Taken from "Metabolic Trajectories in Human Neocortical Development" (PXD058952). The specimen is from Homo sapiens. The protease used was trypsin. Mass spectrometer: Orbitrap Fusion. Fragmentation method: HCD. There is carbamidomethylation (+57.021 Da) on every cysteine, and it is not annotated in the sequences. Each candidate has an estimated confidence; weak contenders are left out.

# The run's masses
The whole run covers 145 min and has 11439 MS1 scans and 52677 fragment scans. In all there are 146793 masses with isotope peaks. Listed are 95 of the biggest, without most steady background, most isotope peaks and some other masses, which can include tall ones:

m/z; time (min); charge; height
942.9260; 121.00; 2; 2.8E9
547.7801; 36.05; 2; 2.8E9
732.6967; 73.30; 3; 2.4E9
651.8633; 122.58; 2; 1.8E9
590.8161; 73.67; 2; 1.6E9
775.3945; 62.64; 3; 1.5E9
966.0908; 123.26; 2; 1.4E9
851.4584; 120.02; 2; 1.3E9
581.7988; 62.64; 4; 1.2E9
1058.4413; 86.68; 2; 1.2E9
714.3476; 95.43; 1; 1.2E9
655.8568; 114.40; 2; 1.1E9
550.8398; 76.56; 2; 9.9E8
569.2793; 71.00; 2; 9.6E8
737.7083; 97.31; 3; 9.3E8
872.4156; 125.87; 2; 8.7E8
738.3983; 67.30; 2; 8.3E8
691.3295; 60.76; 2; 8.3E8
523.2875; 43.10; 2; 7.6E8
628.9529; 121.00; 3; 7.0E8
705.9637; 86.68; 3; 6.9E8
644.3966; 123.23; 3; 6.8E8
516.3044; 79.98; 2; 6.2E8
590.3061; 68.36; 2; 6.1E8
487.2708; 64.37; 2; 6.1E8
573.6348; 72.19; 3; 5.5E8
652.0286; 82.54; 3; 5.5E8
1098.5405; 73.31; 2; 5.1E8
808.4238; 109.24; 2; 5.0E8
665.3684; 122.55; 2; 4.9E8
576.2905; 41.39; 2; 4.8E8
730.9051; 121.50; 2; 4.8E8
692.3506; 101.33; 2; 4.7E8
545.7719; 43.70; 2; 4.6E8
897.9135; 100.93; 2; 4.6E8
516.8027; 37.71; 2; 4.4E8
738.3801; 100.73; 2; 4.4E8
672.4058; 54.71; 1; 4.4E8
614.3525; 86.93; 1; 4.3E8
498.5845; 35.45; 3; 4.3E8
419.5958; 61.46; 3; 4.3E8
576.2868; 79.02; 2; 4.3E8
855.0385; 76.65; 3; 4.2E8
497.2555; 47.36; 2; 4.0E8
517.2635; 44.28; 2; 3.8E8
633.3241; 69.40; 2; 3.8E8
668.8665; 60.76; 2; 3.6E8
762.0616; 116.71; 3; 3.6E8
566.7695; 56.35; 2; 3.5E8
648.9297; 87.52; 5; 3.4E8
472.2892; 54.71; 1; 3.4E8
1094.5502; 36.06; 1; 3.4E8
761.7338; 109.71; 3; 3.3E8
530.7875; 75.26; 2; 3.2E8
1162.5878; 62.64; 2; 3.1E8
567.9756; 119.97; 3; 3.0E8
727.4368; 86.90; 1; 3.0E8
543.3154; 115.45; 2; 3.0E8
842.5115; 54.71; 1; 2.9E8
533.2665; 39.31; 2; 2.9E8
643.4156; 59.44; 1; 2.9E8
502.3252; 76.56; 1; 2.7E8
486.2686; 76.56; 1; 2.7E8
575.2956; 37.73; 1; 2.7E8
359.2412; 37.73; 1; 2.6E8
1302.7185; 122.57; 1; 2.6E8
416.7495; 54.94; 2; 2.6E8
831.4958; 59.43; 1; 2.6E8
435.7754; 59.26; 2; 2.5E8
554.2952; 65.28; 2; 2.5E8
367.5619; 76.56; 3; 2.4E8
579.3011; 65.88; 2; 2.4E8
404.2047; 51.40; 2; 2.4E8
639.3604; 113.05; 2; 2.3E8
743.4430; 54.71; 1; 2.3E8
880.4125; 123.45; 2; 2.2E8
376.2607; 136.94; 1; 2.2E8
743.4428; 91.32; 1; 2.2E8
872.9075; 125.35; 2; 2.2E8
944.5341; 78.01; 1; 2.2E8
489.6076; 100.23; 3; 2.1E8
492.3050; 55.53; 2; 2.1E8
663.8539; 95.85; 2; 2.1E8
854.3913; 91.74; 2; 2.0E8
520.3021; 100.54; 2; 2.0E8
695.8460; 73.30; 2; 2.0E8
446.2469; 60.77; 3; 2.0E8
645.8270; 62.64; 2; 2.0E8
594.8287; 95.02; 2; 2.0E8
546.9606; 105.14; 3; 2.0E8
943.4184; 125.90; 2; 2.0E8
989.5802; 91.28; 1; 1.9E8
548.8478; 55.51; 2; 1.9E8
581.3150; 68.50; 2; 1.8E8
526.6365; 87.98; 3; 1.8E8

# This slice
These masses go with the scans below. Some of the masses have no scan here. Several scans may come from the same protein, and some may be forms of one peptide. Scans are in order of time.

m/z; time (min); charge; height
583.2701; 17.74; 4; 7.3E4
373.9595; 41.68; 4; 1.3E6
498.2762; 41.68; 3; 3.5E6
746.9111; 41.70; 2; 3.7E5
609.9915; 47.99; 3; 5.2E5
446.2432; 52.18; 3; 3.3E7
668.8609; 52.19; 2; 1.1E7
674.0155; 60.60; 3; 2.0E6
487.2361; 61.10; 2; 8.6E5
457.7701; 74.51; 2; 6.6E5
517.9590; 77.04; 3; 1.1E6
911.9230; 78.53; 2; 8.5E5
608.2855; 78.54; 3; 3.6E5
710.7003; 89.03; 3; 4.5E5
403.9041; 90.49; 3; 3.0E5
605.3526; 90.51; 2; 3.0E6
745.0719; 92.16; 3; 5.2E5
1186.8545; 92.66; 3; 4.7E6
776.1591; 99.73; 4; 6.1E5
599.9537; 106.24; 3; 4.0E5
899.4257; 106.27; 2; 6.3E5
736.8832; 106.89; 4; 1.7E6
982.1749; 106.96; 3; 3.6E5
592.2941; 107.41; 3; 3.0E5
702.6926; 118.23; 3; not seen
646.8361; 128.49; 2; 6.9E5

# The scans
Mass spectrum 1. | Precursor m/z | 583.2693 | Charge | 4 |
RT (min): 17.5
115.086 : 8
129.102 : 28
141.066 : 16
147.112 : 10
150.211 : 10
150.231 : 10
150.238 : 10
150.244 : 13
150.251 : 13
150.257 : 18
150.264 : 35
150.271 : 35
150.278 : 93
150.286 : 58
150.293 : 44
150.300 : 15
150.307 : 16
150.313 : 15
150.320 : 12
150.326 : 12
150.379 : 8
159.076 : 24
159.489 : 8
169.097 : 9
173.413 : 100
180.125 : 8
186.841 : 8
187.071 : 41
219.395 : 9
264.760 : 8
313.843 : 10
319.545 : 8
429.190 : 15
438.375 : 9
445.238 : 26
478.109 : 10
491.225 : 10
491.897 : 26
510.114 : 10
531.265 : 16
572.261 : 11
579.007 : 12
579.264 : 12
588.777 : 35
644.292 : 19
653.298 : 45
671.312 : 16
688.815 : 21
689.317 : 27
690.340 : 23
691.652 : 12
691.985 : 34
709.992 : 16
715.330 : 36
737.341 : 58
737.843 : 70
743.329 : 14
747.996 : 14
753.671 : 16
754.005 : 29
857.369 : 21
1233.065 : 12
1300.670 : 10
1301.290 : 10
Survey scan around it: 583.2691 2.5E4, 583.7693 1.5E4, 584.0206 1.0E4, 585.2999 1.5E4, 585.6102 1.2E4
Hits:
  ADAGKEGNNPAEN[Deamidated]GDAKTDQAQK	very high
Ion assignments: 129.102 -> y1-H2O, 147.112 -> y1, 159.076 -> a2, 187.071 -> b2, 429.190 -> b9++, 445.238 -> y8++, 491.897 -> y14+++, 531.265 -> y10++, 572.261 -> b6, 579.007 -> p-NH3++++, 588.777 -> y11++, 644.292 -> y12-H2O++, 653.298 -> y12++, 688.815 -> y13++, 689.317 -> y13++ 13C, 690.340 -> y6, 691.652 -> y20+++, 715.330 -> y21+++, 737.341 -> y14++, 737.843 -> y14++ 13C, 743.329 -> b8, 753.671 -> y22+++, 754.005 -> y22+++ 13C, 857.369 -> b9

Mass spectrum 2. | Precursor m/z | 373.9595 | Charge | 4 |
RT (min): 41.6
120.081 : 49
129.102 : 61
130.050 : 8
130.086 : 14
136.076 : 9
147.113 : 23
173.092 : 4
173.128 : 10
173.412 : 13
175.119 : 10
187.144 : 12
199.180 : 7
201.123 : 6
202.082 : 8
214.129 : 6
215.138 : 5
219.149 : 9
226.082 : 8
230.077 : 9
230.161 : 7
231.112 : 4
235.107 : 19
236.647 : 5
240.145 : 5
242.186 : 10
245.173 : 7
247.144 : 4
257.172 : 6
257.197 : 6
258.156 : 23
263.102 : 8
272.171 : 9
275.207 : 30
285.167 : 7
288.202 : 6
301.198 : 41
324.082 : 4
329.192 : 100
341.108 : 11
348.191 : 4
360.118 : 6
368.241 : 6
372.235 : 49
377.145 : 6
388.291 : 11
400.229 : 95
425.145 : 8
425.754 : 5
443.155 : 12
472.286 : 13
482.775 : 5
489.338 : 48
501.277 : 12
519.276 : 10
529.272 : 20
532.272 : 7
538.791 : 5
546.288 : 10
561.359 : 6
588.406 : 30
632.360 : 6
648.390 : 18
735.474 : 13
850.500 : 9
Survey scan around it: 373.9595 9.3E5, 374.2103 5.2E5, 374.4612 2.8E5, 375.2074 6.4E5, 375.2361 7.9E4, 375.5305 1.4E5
Hits:
  RTAAENDFVTLKK	very high
Ion assignments: 120.081 -> imm. F, 129.102 -> y1-H2O, 130.086 -> y1-NH3, 147.113 -> y1, 173.092 -> internal-TA, 173.128 -> internal-VT-CO, 187.144 -> internal-TL-CO, 201.123 -> internal-VT, 202.082 -> internal-ND-CO, 215.138 -> internal-TL, 219.149 -> internal-FV-CO, 230.077 -> internal-ND, 230.161 -> a2, 235.107 -> internal-DF-CO, 240.145 -> b2-H2O, 242.186 -> internal-LK, 245.173 -> y4++, 247.144 -> internal-FV, 257.197 -> y2-H2O, 258.156 -> b2, 263.102 -> internal-DF, 275.207 -> y2, 301.198 -> a3, 329.192 -> b3, 348.191 -> internal-FVT, 368.241 -> y6++, 372.235 -> a4, 377.145 -> internal-NDF, 388.291 -> y3, 400.229 -> b4, 425.754 -> y7++, 482.775 -> y8++, 489.338 -> y4, 501.277 -> a5, 529.272 -> b5, 588.406 -> y5, 735.474 -> y6, 850.500 -> y7

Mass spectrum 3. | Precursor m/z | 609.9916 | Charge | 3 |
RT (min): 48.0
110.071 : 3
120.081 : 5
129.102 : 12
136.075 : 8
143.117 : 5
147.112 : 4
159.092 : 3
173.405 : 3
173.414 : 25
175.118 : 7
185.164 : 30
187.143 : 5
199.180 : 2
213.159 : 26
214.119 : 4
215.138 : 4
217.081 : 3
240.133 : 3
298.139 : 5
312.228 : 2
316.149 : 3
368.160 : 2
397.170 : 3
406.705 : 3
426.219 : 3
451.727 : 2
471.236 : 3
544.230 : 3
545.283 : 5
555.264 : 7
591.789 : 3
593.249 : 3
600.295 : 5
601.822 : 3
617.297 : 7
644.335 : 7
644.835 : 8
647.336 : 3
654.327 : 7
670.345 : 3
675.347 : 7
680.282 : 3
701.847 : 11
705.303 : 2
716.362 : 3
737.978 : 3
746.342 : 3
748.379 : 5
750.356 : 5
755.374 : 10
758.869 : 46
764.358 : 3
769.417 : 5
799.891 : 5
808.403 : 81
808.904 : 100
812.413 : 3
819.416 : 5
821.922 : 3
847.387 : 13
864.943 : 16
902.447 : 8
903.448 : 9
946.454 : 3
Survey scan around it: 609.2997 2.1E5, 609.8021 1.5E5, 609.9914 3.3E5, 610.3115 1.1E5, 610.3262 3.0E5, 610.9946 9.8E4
Hits:
  VLVNDAQK[Methyl]VTEGQQER	high
Ion assignments: 175.118 -> y1, 185.164 -> a2, 213.159 -> b2, 214.119 -> internal-VN, 312.228 -> b3, 617.297 -> y5, 644.335 -> y11++, 644.835 -> y11++ 13C, 701.847 -> y12++, 746.342 -> y6, 750.356 -> y13-NH3++, 758.869 -> y13++, 799.891 -> y14-NH3++, 808.403 -> y14++, 808.904 -> y14++ 13C, 847.387 -> y7, 864.943 -> y15++, 946.454 -> y8

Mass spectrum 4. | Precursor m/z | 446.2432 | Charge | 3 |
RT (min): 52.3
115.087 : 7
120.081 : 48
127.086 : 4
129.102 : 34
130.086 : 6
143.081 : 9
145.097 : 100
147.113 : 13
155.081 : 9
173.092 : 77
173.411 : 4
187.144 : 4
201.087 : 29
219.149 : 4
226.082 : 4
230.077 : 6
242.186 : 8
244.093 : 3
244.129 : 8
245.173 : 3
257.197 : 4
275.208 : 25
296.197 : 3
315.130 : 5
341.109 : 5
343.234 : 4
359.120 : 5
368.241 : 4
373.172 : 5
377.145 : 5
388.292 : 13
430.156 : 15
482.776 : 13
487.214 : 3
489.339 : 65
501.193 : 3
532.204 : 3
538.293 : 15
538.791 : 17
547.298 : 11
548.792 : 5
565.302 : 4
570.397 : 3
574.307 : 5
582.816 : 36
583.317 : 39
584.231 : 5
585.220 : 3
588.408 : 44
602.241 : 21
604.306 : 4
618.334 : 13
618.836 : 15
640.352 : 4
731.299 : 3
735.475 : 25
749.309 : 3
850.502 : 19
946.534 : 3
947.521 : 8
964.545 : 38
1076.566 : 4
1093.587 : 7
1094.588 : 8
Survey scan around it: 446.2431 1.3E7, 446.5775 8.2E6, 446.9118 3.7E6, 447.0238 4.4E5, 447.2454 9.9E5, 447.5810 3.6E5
Against scan 2, this peptide measures about 156.10 Da lighter. Shared peaks include scan 2's y3, y4, y4++, y5, y6, y6++, y7 and y8++. Shifted by that mass: scan 2's b3 to 173.092 (b2 here), b4 to 244.129 (b3 here), b5 to 373.172 (b4 here).
Hits:
  TAAENDFVTLKK	very high
Ion assignments: 115.087 -> internal-AA-CO, 120.081 -> imm. F, 129.102 -> y1-H2O, 130.086 -> y1-NH3, 143.081 -> internal-AA, 145.097 -> a2, 147.113 -> y1, 155.081 -> b2-H2O, 173.092 -> b2, 201.087 -> internal-AE, 226.082 -> internal-EN-H2O, 230.077 -> internal-ND, 242.186 -> internal-LK, 244.093 -> internal-EN, 244.129 -> b3, 245.173 -> y4++, 257.197 -> y2-H2O, 275.208 -> y2, 315.130 -> internal-AEN, 341.109 -> internal-END-H2O, 343.234 -> internal-TLK, 359.120 -> internal-END, 368.241 -> y6++, 373.172 -> b4, 377.145 -> internal-NDF, 388.292 -> y3, 430.156 -> internal-AEND, 482.776 -> y8++, 487.214 -> b5, 489.339 -> y4, 538.293 -> y9-H2O++, 538.791 -> y9-H2O++ 13C, 547.298 -> y9++, 570.397 -> y5-H2O, 574.307 -> y10-NH3++, 582.816 -> y10++, 583.317 -> y10++ 13C, 584.231 -> b6-H2O, 585.220 -> b6-NH3, 588.408 -> y5, 602.241 -> b6, 618.334 -> y11++, 618.836 -> y11++ 13C, 731.299 -> b7-H2O, 735.475 -> y6, 749.309 -> b7, 850.502 -> y7, 946.534 -> y8-H2O, 947.521 -> y8-NH3, 964.545 -> y8, 1076.566 -> y9-NH3, 1093.587 -> y9, 1094.588 -> y9 13C

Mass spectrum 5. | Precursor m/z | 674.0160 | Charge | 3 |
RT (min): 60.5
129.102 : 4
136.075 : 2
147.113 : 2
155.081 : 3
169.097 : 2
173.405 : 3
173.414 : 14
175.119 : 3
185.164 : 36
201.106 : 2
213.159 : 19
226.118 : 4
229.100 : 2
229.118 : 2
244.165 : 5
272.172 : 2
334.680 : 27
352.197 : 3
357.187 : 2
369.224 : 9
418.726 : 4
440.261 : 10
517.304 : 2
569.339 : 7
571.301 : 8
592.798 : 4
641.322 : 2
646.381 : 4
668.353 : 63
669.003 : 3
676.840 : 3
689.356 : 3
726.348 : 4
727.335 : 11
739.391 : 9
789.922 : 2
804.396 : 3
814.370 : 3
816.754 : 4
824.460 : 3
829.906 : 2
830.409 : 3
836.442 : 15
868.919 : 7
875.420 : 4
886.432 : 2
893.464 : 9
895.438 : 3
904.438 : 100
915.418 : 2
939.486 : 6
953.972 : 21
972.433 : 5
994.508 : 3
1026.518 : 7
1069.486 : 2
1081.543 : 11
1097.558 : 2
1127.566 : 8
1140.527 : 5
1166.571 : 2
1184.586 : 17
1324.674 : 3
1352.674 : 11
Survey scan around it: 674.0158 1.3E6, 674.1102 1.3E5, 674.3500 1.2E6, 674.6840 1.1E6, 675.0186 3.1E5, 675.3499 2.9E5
Hits:
  IVAERPGTN[Deamidated]STGPAPMAPPR	very high
Ion assignments: 155.081 -> internal-PG, 169.097 -> internal-PA, 175.119 -> y1, 185.164 -> a2, 201.106 -> internal-PM-CO, 213.159 -> b2, 226.118 -> internal-GPA, 229.100 -> internal-PM, 272.172 -> y2, 334.680 -> y6++, 352.197 -> y3-NH3, 357.187 -> internal-AER, 369.224 -> y3, 418.726 -> y8++, 440.261 -> y4, 569.339 -> b5, 571.301 -> y5, 592.798 -> b12++, 641.322 -> b13++, 668.353 -> y6, 676.840 -> b14++, 726.348 -> y15++, 739.391 -> y7, 804.396 -> y16++, 824.460 -> b8, 836.442 -> y8, 868.919 -> y17++, 893.464 -> y9, 895.438 -> y18-H2O++, 904.438 -> y18++, 939.486 -> b9, 953.972 -> y19++, 994.508 -> y10, 1026.518 -> b10, 1081.543 -> y11, 1127.566 -> b11, 1166.571 -> b12-H2O, 1184.586 -> b12, 1324.674 -> a14, 1352.674 -> b14

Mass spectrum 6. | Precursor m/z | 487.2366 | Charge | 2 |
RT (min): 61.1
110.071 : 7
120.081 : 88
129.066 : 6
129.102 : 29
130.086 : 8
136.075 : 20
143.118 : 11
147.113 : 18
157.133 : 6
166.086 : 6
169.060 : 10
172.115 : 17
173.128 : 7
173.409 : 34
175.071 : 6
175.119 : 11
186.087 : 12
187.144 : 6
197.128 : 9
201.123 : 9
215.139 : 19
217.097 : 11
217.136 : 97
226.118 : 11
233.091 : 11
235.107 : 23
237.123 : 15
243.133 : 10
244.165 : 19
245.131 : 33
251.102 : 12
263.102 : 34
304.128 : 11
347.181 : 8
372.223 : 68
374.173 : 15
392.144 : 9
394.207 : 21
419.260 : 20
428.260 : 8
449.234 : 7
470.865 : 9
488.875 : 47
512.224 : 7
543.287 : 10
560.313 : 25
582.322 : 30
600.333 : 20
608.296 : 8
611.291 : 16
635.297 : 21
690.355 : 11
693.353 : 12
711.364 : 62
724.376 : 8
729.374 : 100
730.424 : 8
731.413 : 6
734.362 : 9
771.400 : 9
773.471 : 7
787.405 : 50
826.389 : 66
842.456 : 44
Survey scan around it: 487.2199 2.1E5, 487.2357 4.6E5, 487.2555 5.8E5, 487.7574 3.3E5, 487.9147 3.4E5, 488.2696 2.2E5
Hits:
  FDEYGSKK	very high
Ion assignments: 120.081 -> imm. F, 129.102 -> y1-H2O, 130.086 -> y1-NH3, 136.075 -> imm. Y, 147.113 -> y1, 235.107 -> a2, 263.102 -> b2, 347.181 -> y6-H2O++, 392.144 -> b3, 419.260 -> y4, 582.322 -> y5, 693.353 -> y6-H2O, 711.364 -> y6, 826.389 -> y7

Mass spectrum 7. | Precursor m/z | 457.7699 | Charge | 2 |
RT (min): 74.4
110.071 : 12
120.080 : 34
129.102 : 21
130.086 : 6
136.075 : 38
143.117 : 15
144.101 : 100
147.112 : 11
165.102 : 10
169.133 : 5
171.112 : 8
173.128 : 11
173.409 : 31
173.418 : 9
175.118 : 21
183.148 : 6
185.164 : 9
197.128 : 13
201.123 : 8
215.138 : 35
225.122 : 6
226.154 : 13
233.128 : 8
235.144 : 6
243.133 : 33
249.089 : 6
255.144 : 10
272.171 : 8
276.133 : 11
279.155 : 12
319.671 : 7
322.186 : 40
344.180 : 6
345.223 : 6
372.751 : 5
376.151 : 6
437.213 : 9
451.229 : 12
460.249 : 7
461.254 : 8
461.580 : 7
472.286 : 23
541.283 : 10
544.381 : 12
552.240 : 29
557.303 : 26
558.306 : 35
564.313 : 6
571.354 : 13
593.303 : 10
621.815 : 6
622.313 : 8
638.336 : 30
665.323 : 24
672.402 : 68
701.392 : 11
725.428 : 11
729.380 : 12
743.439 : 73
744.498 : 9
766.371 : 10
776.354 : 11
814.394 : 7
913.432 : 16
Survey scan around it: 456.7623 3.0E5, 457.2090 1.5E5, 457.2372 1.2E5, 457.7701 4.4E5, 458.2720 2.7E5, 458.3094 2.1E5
Hits:
  KNDIPSLK	moderate
Ion assignments: 129.102 -> y1-H2O, 130.086 -> y1-NH3, 147.112 -> y1, 672.402 -> y6

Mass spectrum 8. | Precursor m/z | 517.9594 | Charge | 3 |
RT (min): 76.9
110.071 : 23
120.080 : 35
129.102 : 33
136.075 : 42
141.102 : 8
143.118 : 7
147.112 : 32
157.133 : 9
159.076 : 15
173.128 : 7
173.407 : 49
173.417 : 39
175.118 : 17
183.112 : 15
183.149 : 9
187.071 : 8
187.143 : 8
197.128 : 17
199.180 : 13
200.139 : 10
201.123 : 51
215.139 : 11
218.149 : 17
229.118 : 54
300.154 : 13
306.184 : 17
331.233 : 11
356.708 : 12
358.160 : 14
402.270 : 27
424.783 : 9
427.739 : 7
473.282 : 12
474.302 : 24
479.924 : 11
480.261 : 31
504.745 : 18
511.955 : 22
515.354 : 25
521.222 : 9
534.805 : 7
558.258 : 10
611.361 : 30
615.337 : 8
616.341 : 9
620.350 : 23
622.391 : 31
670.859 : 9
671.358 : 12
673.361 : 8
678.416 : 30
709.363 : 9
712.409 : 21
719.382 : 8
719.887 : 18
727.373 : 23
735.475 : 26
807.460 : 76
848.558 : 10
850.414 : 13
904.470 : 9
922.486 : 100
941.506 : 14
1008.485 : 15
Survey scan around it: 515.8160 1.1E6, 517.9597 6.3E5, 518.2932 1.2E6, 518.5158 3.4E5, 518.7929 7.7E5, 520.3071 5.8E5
Hits:
  GRPDLSTLTHSIVR	high
Ion assignments: 110.071 -> imm. H, 175.118 -> y1, 306.184 -> y5++, 356.708 -> y6++, 474.302 -> y4, 511.955 -> p-H2O+++, 611.361 -> y5, 709.363 -> b7-H2O, 712.409 -> y6, 727.373 -> b7, 941.506 -> b9

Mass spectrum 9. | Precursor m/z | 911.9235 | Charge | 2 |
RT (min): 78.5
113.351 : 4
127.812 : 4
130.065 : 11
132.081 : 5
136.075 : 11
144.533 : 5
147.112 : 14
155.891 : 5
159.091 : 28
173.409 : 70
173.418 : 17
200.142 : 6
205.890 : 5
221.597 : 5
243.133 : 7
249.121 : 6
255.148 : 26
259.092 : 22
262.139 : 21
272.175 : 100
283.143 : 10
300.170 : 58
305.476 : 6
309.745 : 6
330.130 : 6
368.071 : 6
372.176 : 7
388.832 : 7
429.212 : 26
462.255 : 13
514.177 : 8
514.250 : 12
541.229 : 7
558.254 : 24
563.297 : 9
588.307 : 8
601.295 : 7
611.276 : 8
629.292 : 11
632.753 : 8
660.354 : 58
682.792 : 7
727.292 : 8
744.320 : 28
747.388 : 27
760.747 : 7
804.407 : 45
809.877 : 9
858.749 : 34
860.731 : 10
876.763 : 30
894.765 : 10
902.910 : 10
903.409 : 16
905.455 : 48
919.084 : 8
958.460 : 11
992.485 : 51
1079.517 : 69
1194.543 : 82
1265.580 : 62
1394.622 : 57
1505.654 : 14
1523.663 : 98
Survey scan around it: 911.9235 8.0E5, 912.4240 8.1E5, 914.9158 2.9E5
Hits:
  WLEEADSSTGSPTSIDK	very high
Ion assignments: 147.112 -> y1, 159.091 -> imm. W, 243.133 -> internal-LE, 259.092 -> internal-EE, 262.139 -> y2, 272.175 -> a2, 300.170 -> b2, 330.130 -> internal-EEA, 372.176 -> internal-LEE, 429.212 -> b3, 462.255 -> y4, 514.250 -> internal-PTSID, 558.254 -> b4, 563.297 -> y5, 601.295 -> a5, 611.276 -> b5-H2O, 629.292 -> b5, 660.354 -> y6, 744.320 -> b6, 747.388 -> y7, 804.407 -> y8, 809.877 -> y16-H2O++, 902.910 -> p-H2O++, 903.409 -> p-NH3++, 905.455 -> y9, 992.485 -> y10, 1079.517 -> y11, 1194.543 -> y12, 1265.580 -> y13, 1394.622 -> y14, 1505.654 -> y15-H2O, 1523.663 -> y15

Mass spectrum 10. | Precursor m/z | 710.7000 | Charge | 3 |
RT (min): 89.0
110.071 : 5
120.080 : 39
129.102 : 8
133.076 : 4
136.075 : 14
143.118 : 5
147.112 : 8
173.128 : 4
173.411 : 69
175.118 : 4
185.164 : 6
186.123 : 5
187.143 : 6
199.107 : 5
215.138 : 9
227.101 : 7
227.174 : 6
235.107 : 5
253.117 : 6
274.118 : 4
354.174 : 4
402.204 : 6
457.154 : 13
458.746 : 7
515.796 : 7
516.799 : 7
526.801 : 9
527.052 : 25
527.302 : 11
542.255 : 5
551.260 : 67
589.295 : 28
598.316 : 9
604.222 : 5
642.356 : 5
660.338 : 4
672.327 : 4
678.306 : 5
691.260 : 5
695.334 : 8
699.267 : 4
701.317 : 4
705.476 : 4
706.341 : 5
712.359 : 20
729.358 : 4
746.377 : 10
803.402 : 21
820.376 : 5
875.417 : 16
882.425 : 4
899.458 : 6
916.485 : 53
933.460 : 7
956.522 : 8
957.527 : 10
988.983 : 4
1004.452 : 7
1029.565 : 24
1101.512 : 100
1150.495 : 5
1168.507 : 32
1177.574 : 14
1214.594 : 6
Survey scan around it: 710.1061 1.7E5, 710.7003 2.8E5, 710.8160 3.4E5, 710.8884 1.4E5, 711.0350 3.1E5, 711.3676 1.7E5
Hits:
  AVGKDNFALIPEGTNGIEER	high
Ion assignments: 120.080 -> imm. F, 143.118 -> a2, 175.118 -> y1, 186.123 -> internal-GK, 199.107 -> internal-PE-CO, 227.101 -> internal-PE, 227.174 -> internal-LI, 402.204 -> b8++, 458.746 -> b9++, 542.255 -> y10-H2O++, 551.260 -> y10++, 803.402 -> b8, 875.417 -> y8, 899.458 -> b9-NH3, 916.485 -> b9, 1004.452 -> y9, 1029.565 -> b10, 1101.512 -> y10, 1214.594 -> y11

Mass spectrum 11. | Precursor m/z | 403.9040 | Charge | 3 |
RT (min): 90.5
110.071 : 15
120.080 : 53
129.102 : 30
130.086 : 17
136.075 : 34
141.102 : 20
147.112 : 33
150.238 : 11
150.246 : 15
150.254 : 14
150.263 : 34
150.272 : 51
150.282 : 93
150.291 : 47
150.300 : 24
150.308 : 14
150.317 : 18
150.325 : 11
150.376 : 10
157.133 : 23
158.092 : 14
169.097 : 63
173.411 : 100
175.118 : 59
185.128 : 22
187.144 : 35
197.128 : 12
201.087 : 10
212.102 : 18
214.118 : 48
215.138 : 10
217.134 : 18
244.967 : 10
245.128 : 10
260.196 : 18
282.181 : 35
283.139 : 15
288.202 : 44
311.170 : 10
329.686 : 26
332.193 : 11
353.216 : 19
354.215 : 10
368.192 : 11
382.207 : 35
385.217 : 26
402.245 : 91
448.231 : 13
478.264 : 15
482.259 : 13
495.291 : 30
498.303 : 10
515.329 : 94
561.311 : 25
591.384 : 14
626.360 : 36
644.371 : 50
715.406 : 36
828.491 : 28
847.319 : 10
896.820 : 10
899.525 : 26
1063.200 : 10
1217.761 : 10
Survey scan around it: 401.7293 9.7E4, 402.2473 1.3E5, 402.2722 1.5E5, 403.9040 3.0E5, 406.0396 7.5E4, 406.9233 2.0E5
Hits:
  VNPALAELNLR	very high
Ion assignments: 158.092 -> y1-NH3, 175.118 -> y1, 214.118 -> b2, 282.181 -> internal-PAL, 283.139 -> internal-NPA, 288.202 -> y2, 311.170 -> b3, 353.216 -> internal-PALA, 354.215 -> a4, 382.207 -> b4, 385.217 -> y3-NH3, 402.245 -> y3, 478.264 -> b5-NH3, 482.259 -> internal-PALAE, 495.291 -> b5, 498.303 -> y4-NH3, 515.329 -> y4, 626.360 -> y5-H2O, 644.371 -> y5, 715.406 -> y6, 828.491 -> y7, 899.525 -> y8

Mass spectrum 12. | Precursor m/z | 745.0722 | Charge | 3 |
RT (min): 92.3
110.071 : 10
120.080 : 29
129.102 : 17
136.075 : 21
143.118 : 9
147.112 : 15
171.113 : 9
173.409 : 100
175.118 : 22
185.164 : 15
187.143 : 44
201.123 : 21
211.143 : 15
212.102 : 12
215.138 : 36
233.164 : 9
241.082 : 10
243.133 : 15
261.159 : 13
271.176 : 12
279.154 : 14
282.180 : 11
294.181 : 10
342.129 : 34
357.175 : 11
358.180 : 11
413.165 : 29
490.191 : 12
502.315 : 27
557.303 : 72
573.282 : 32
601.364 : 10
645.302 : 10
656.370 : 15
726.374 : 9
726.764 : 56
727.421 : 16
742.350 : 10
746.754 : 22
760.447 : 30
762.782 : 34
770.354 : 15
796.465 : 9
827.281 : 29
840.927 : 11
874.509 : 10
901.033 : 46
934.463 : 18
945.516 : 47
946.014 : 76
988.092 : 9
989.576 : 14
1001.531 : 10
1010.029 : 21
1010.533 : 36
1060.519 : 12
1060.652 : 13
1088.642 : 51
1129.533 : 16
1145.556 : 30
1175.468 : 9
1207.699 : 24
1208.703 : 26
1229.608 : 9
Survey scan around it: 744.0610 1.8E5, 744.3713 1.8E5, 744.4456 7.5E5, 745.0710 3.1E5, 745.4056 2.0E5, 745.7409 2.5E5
Hits:
  TLEPVRPPVVPNDYVPSPTR	high
Ion assignments: 136.075 -> imm. Y, 175.118 -> y1, 187.143 -> a2, 215.138 -> b2, 279.154 -> y5++, 294.181 -> internal-PPV, 490.191 -> internal-PNDY, 557.303 -> y5, 573.282 -> y10++, 656.370 -> y6, 934.463 -> y8, 945.516 -> y17++, 946.014 -> y17++ 13C, 989.576 -> b9, 1010.029 -> y18++, 1010.533 -> y18++ 13C, 1060.652 -> a10, 1088.642 -> b10, 1145.556 -> y10

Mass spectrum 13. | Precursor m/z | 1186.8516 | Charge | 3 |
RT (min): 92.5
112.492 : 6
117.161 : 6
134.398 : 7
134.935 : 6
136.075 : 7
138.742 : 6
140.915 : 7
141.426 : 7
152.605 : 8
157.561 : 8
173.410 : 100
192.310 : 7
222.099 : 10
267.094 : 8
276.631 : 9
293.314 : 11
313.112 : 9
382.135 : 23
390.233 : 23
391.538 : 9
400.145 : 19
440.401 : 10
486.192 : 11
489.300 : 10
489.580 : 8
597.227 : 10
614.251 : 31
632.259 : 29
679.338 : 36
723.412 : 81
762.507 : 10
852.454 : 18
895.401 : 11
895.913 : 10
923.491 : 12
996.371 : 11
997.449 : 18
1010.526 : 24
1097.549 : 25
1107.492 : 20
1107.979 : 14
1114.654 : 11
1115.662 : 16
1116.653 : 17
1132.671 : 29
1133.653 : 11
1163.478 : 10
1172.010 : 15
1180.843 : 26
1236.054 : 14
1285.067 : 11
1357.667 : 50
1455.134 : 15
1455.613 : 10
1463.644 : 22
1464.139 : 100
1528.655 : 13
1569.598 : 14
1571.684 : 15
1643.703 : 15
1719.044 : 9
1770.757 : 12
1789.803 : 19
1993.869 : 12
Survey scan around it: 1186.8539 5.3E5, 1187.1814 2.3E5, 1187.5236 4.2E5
Hits: unidentified

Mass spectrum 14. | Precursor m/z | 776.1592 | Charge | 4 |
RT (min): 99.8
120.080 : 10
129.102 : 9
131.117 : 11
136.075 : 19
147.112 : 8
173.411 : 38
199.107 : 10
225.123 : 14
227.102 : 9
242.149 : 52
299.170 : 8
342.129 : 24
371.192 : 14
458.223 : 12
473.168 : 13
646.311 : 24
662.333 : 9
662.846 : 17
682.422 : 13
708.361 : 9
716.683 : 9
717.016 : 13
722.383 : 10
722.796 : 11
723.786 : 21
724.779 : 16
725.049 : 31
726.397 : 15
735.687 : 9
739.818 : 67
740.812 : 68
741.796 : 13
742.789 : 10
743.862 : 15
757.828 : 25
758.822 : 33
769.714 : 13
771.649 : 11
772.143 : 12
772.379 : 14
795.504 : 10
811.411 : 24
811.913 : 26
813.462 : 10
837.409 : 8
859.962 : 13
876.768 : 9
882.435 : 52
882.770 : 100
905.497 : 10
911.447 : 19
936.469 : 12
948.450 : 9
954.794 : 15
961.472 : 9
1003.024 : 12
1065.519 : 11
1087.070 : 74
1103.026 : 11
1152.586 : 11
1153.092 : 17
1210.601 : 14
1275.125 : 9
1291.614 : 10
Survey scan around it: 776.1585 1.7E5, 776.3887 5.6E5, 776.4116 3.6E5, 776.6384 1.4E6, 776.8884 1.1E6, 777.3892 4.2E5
Hits:
  RLLELGITGPEGHVLSHPEEVEAEAVYR at M+1	high
Ion assignments: 136.075 -> imm. Y, 646.311 -> y11++, 682.422 -> b6, 708.361 -> y6, 716.683 -> y19+++, 717.016 -> y19+++ 13C, 722.383 -> b20+++, 735.687 -> y20+++, 771.649 -> p-NH3++++, 795.504 -> b7, 837.409 -> y7, 905.497 -> b17++, 936.469 -> y8, 961.472 -> y17++, 1065.519 -> y9, 1103.026 -> y20++, 1291.614 -> y11

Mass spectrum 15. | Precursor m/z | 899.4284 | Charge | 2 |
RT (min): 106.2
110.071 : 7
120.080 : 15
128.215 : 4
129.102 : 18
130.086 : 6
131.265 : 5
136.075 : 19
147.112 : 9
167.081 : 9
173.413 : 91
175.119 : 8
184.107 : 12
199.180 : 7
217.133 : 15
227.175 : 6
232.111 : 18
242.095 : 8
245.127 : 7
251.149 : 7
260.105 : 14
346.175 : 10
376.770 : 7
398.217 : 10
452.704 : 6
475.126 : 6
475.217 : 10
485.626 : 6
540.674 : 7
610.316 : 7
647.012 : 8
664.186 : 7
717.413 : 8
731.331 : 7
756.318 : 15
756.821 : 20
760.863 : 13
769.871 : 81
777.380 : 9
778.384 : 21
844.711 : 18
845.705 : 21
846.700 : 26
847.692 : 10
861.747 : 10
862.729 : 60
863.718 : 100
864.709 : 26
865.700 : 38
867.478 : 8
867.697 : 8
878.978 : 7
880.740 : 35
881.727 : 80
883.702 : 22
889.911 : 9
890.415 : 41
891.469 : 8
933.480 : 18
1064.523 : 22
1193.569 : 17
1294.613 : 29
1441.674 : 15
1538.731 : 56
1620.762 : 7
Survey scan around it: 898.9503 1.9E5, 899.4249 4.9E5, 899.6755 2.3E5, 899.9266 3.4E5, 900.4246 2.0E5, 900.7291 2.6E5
Hits:
  QMPFTEMSEENITIK	very high
Ion assignments: 120.080 -> imm. F, 129.102 -> y1-H2O, 130.086 -> y1-NH3, 147.112 -> y1, 232.111 -> a2, 242.095 -> b2-H2O, 260.105 -> b2, 346.175 -> internal-PFT, 475.217 -> internal-PFTE, 717.413 -> y6, 760.863 -> y13-H2O++, 769.871 -> y13++, 890.415 -> p-H2O++, 933.480 -> y8, 1064.523 -> y9, 1193.569 -> y10, 1294.613 -> y11, 1441.674 -> y12, 1538.731 -> y13

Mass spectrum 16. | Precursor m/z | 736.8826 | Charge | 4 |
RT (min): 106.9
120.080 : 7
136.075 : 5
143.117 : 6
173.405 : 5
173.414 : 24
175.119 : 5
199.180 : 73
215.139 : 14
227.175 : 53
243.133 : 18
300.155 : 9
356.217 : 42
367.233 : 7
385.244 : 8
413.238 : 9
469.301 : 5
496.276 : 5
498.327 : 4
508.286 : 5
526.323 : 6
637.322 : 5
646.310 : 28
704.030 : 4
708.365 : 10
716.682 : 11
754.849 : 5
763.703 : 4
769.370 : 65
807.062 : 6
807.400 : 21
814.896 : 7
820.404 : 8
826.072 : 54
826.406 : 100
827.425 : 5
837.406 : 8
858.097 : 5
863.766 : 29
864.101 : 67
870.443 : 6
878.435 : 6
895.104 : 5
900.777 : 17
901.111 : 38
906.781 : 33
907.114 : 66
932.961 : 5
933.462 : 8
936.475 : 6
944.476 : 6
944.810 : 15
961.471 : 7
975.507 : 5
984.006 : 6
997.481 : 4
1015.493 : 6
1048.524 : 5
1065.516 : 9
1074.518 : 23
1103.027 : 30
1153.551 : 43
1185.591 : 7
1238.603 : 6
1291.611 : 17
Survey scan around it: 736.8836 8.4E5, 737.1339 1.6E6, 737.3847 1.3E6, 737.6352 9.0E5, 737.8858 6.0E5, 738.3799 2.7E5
Hits:
  LLELGITGPEGHVLSHPEEVEAEAVYR	very high
Ion assignments: 136.075 -> imm. Y, 175.119 -> y1, 199.180 -> a2, 215.139 -> internal-IT, 227.175 -> b2, 243.133 -> internal-LE, 300.155 -> internal-ELG, 356.217 -> b3, 385.244 -> internal-LGIT, 413.238 -> internal-LELG, 469.301 -> b4, 498.327 -> a5, 508.286 -> y4, 526.323 -> b5, 637.322 -> y5, 646.310 -> y11++, 708.365 -> y6, 716.682 -> y19+++, 769.370 -> y21+++, 807.062 -> y22+++, 814.896 -> y14++, 826.072 -> y23+++, 826.406 -> y23+++ 13C, 837.406 -> y7, 863.766 -> y24+++, 864.101 -> y24+++ 13C, 906.781 -> y25+++, 907.114 -> y25+++ 13C, 932.961 -> y16++, 933.462 -> y16++ 13C, 936.475 -> y8, 944.476 -> y26+++, 944.810 -> y26+++ 13C, 961.471 -> y17++, 1065.516 -> y9, 1074.518 -> y19++, 1103.027 -> y20++, 1153.551 -> y21++, 1238.603 -> y23++, 1291.611 -> y11

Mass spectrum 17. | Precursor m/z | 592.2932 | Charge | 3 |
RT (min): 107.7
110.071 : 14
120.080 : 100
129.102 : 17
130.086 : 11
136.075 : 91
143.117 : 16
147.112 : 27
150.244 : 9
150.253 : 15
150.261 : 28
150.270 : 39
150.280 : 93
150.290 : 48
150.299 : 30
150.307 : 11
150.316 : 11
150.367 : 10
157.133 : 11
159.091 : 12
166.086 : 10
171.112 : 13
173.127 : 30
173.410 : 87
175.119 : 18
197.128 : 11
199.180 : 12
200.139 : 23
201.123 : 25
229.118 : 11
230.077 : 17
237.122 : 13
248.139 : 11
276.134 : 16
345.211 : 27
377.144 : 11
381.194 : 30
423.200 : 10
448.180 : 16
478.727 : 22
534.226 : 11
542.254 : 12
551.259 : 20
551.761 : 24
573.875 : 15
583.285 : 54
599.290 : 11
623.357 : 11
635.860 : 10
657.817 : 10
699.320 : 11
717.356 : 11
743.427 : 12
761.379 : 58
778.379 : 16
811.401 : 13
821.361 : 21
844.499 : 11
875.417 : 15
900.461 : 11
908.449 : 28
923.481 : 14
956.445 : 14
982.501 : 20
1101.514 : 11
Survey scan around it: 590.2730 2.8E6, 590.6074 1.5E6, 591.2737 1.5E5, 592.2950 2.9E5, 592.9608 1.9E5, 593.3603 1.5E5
Compared with scan 10, the neutral mass is about 355.22 Da lighter. The peaks in common include that scan's y1, y8, y10 and y10++. Shifted by that mass: that scan's b8 to 448.180 (b4 here).
Hits:
  DNFALIPEGTNGIEER	high
Ion assignments: 120.080 -> imm. F, 175.119 -> y1, 230.077 -> b2, 377.144 -> b3, 448.180 -> b4, 542.254 -> y10-H2O++, 551.259 -> y10++, 551.761 -> y10++ 13C, 599.290 -> y11-NH3++, 717.356 -> y6, 875.417 -> y8, 1101.514 -> y10

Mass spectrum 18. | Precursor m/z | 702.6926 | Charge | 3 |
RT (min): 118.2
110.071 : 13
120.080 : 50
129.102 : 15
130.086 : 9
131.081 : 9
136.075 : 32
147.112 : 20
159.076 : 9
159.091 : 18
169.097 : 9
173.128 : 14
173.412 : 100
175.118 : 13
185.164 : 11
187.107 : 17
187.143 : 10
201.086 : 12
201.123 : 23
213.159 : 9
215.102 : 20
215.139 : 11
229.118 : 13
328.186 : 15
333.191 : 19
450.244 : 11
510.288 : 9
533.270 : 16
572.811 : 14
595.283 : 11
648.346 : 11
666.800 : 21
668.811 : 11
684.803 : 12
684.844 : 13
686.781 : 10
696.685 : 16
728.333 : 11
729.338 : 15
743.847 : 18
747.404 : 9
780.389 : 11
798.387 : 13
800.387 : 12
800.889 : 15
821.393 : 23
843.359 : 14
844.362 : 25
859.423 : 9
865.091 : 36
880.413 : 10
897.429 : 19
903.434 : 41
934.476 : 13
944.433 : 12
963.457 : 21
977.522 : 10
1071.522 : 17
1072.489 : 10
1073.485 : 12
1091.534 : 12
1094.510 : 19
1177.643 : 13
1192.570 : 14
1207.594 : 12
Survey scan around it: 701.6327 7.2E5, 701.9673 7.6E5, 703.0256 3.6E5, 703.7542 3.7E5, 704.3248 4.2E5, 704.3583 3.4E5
Hits:
  EAVEKEFEPLLNWMKDK	high
Ion assignments: 120.080 -> imm. F, 129.102 -> y1-H2O, 130.086 -> y1-NH3, 147.112 -> y1, 159.091 -> imm. W, 187.107 -> y3-NH3++, 201.086 -> b2, 572.811 -> y9++, 696.685 -> p-H2O+++, 821.393 -> y6, 934.476 -> y7, 944.433 -> b8-H2O

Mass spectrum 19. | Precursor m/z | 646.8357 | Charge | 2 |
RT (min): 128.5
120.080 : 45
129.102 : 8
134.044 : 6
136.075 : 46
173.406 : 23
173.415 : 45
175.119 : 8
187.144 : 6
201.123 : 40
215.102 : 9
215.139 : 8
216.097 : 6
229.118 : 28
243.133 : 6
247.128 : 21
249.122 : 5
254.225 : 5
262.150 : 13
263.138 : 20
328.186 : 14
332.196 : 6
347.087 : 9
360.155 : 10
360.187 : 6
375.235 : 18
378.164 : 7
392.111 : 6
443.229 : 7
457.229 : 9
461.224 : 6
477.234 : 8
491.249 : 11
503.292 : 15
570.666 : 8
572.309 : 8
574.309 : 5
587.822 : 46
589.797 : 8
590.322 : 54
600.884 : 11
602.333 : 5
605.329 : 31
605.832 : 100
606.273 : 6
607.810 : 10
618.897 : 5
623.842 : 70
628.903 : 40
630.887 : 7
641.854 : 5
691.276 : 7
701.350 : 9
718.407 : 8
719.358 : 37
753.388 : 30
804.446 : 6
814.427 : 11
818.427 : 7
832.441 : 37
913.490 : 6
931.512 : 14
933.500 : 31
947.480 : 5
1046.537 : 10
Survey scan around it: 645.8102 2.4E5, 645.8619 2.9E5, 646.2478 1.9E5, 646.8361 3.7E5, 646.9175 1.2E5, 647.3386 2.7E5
Hits:
  LTFEVELVDID	very high
Ion assignments: 120.080 -> imm. F, 134.044 -> y1, 187.144 -> a2, 215.139 -> b2, 229.118 -> y2-H2O, 247.128 -> y2, 328.186 -> internal-LVD, 360.155 -> internal-TFE-H2O, 378.164 -> internal-TFE, 457.229 -> internal-ELVD, 461.224 -> y4, 477.234 -> internal-TFEV, 491.249 -> b4, 572.309 -> b5-H2O, 574.309 -> y5, 590.322 -> b5, 701.350 -> b6-H2O, 719.358 -> b6, 804.446 -> a7, 814.427 -> b7-H2O, 832.441 -> b7, 913.490 -> b8-H2O, 931.512 -> b8, 1046.537 -> b9

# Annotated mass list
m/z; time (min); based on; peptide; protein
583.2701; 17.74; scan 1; ADAGKEGNNPAEN[Deamidated]GDAKTDQAQK; HMGN2
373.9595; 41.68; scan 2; RTAAENDFVTLKK; KRT2 (or a close relative), a contaminant
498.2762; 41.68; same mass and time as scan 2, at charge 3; RTAAENDFVTLKK; KRT2 (or a close relative), a contaminant
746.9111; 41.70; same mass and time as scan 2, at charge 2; RTAAENDFVTLKK; KRT2 (or a close relative), a contaminant
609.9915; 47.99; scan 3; VLVNDAQK[Methyl]VTEGQQER; TRIM28
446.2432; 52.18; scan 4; TAAENDFVTLKK; KRT2 (or a close relative), a contaminant
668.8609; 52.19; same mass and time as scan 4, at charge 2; TAAENDFVTLKK; KRT2 (or a close relative), a contaminant
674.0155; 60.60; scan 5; IVAERPGTN[Deamidated]STGPAPMAPPR; TRIM28
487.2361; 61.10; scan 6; FDEYGSKK; HSP90B1 (or a close relative)
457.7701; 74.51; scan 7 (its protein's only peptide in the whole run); KNDIPSLK (uncertain); CFAP90, if the peptide is right (rests on one peptide)
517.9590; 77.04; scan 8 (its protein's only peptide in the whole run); GRPDLSTLTHSIVR; HIRIP3 (rests on one peptide)
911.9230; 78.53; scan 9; WLEEADSSTGSPTSIDK; POU3F3 (or a close relative)
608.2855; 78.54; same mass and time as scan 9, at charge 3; WLEEADSSTGSPTSIDK; POU3F3 (or a close relative)
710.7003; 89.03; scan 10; AVGKDNFALIPEGTNGIEER; DPYSL4
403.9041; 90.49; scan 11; VNPALAELNLR; RNH1
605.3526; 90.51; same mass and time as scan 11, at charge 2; VNPALAELNLR; RNH1
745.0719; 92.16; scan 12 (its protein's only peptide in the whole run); TLEPVRPPVVPNDYVPSPTR; ABI2 (rests on one peptide)
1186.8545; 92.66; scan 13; unknown; -
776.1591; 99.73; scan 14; RLLELGITGPEGHVLSHPEEVEAEAVYR at M+1; DPYSL4
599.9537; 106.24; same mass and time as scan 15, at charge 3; QMPFTEMSEENITIK; MSH2
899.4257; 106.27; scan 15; QMPFTEMSEENITIK; MSH2
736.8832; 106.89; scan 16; LLELGITGPEGHVLSHPEEVEAEAVYR; DPYSL4
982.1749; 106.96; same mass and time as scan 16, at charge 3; LLELGITGPEGHVLSHPEEVEAEAVYR; DPYSL4
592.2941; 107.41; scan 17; DNFALIPEGTNGIEER; DPYSL4
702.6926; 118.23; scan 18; EAVEKEFEPLLNWMKDK; HSP90B1
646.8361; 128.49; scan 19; LTFEVELVDID; FKBP3

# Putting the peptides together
- Scans 2 and 4: 2 peptides of Keratin, type II cytoskeletal 2 epidermal (KRT2, P35908), a common contaminant. These scans cover residues 275-287 of its 639 residues.
- Scans 3 and 5: 2 peptides of Transcription intermediary factor 1-beta (TRIM28, Q13263). These scans cover residues 312-327 and 408-427 of its 835 residues.
- Scans 6 and 18: 2 peptides of Endoplasmin (HSP90B1, P14625). These scans cover residues 398-405 and 609-625 of its 803 residues. 1 of the peptides could also come from a close relative.
- Scans 10, 14, 16 and 17: 4 peptides of Dihydropyrimidinase-related protein 4 (DPYSL4, O14531). These scans cover residues 211-238 and 342-361 of its 572 residues.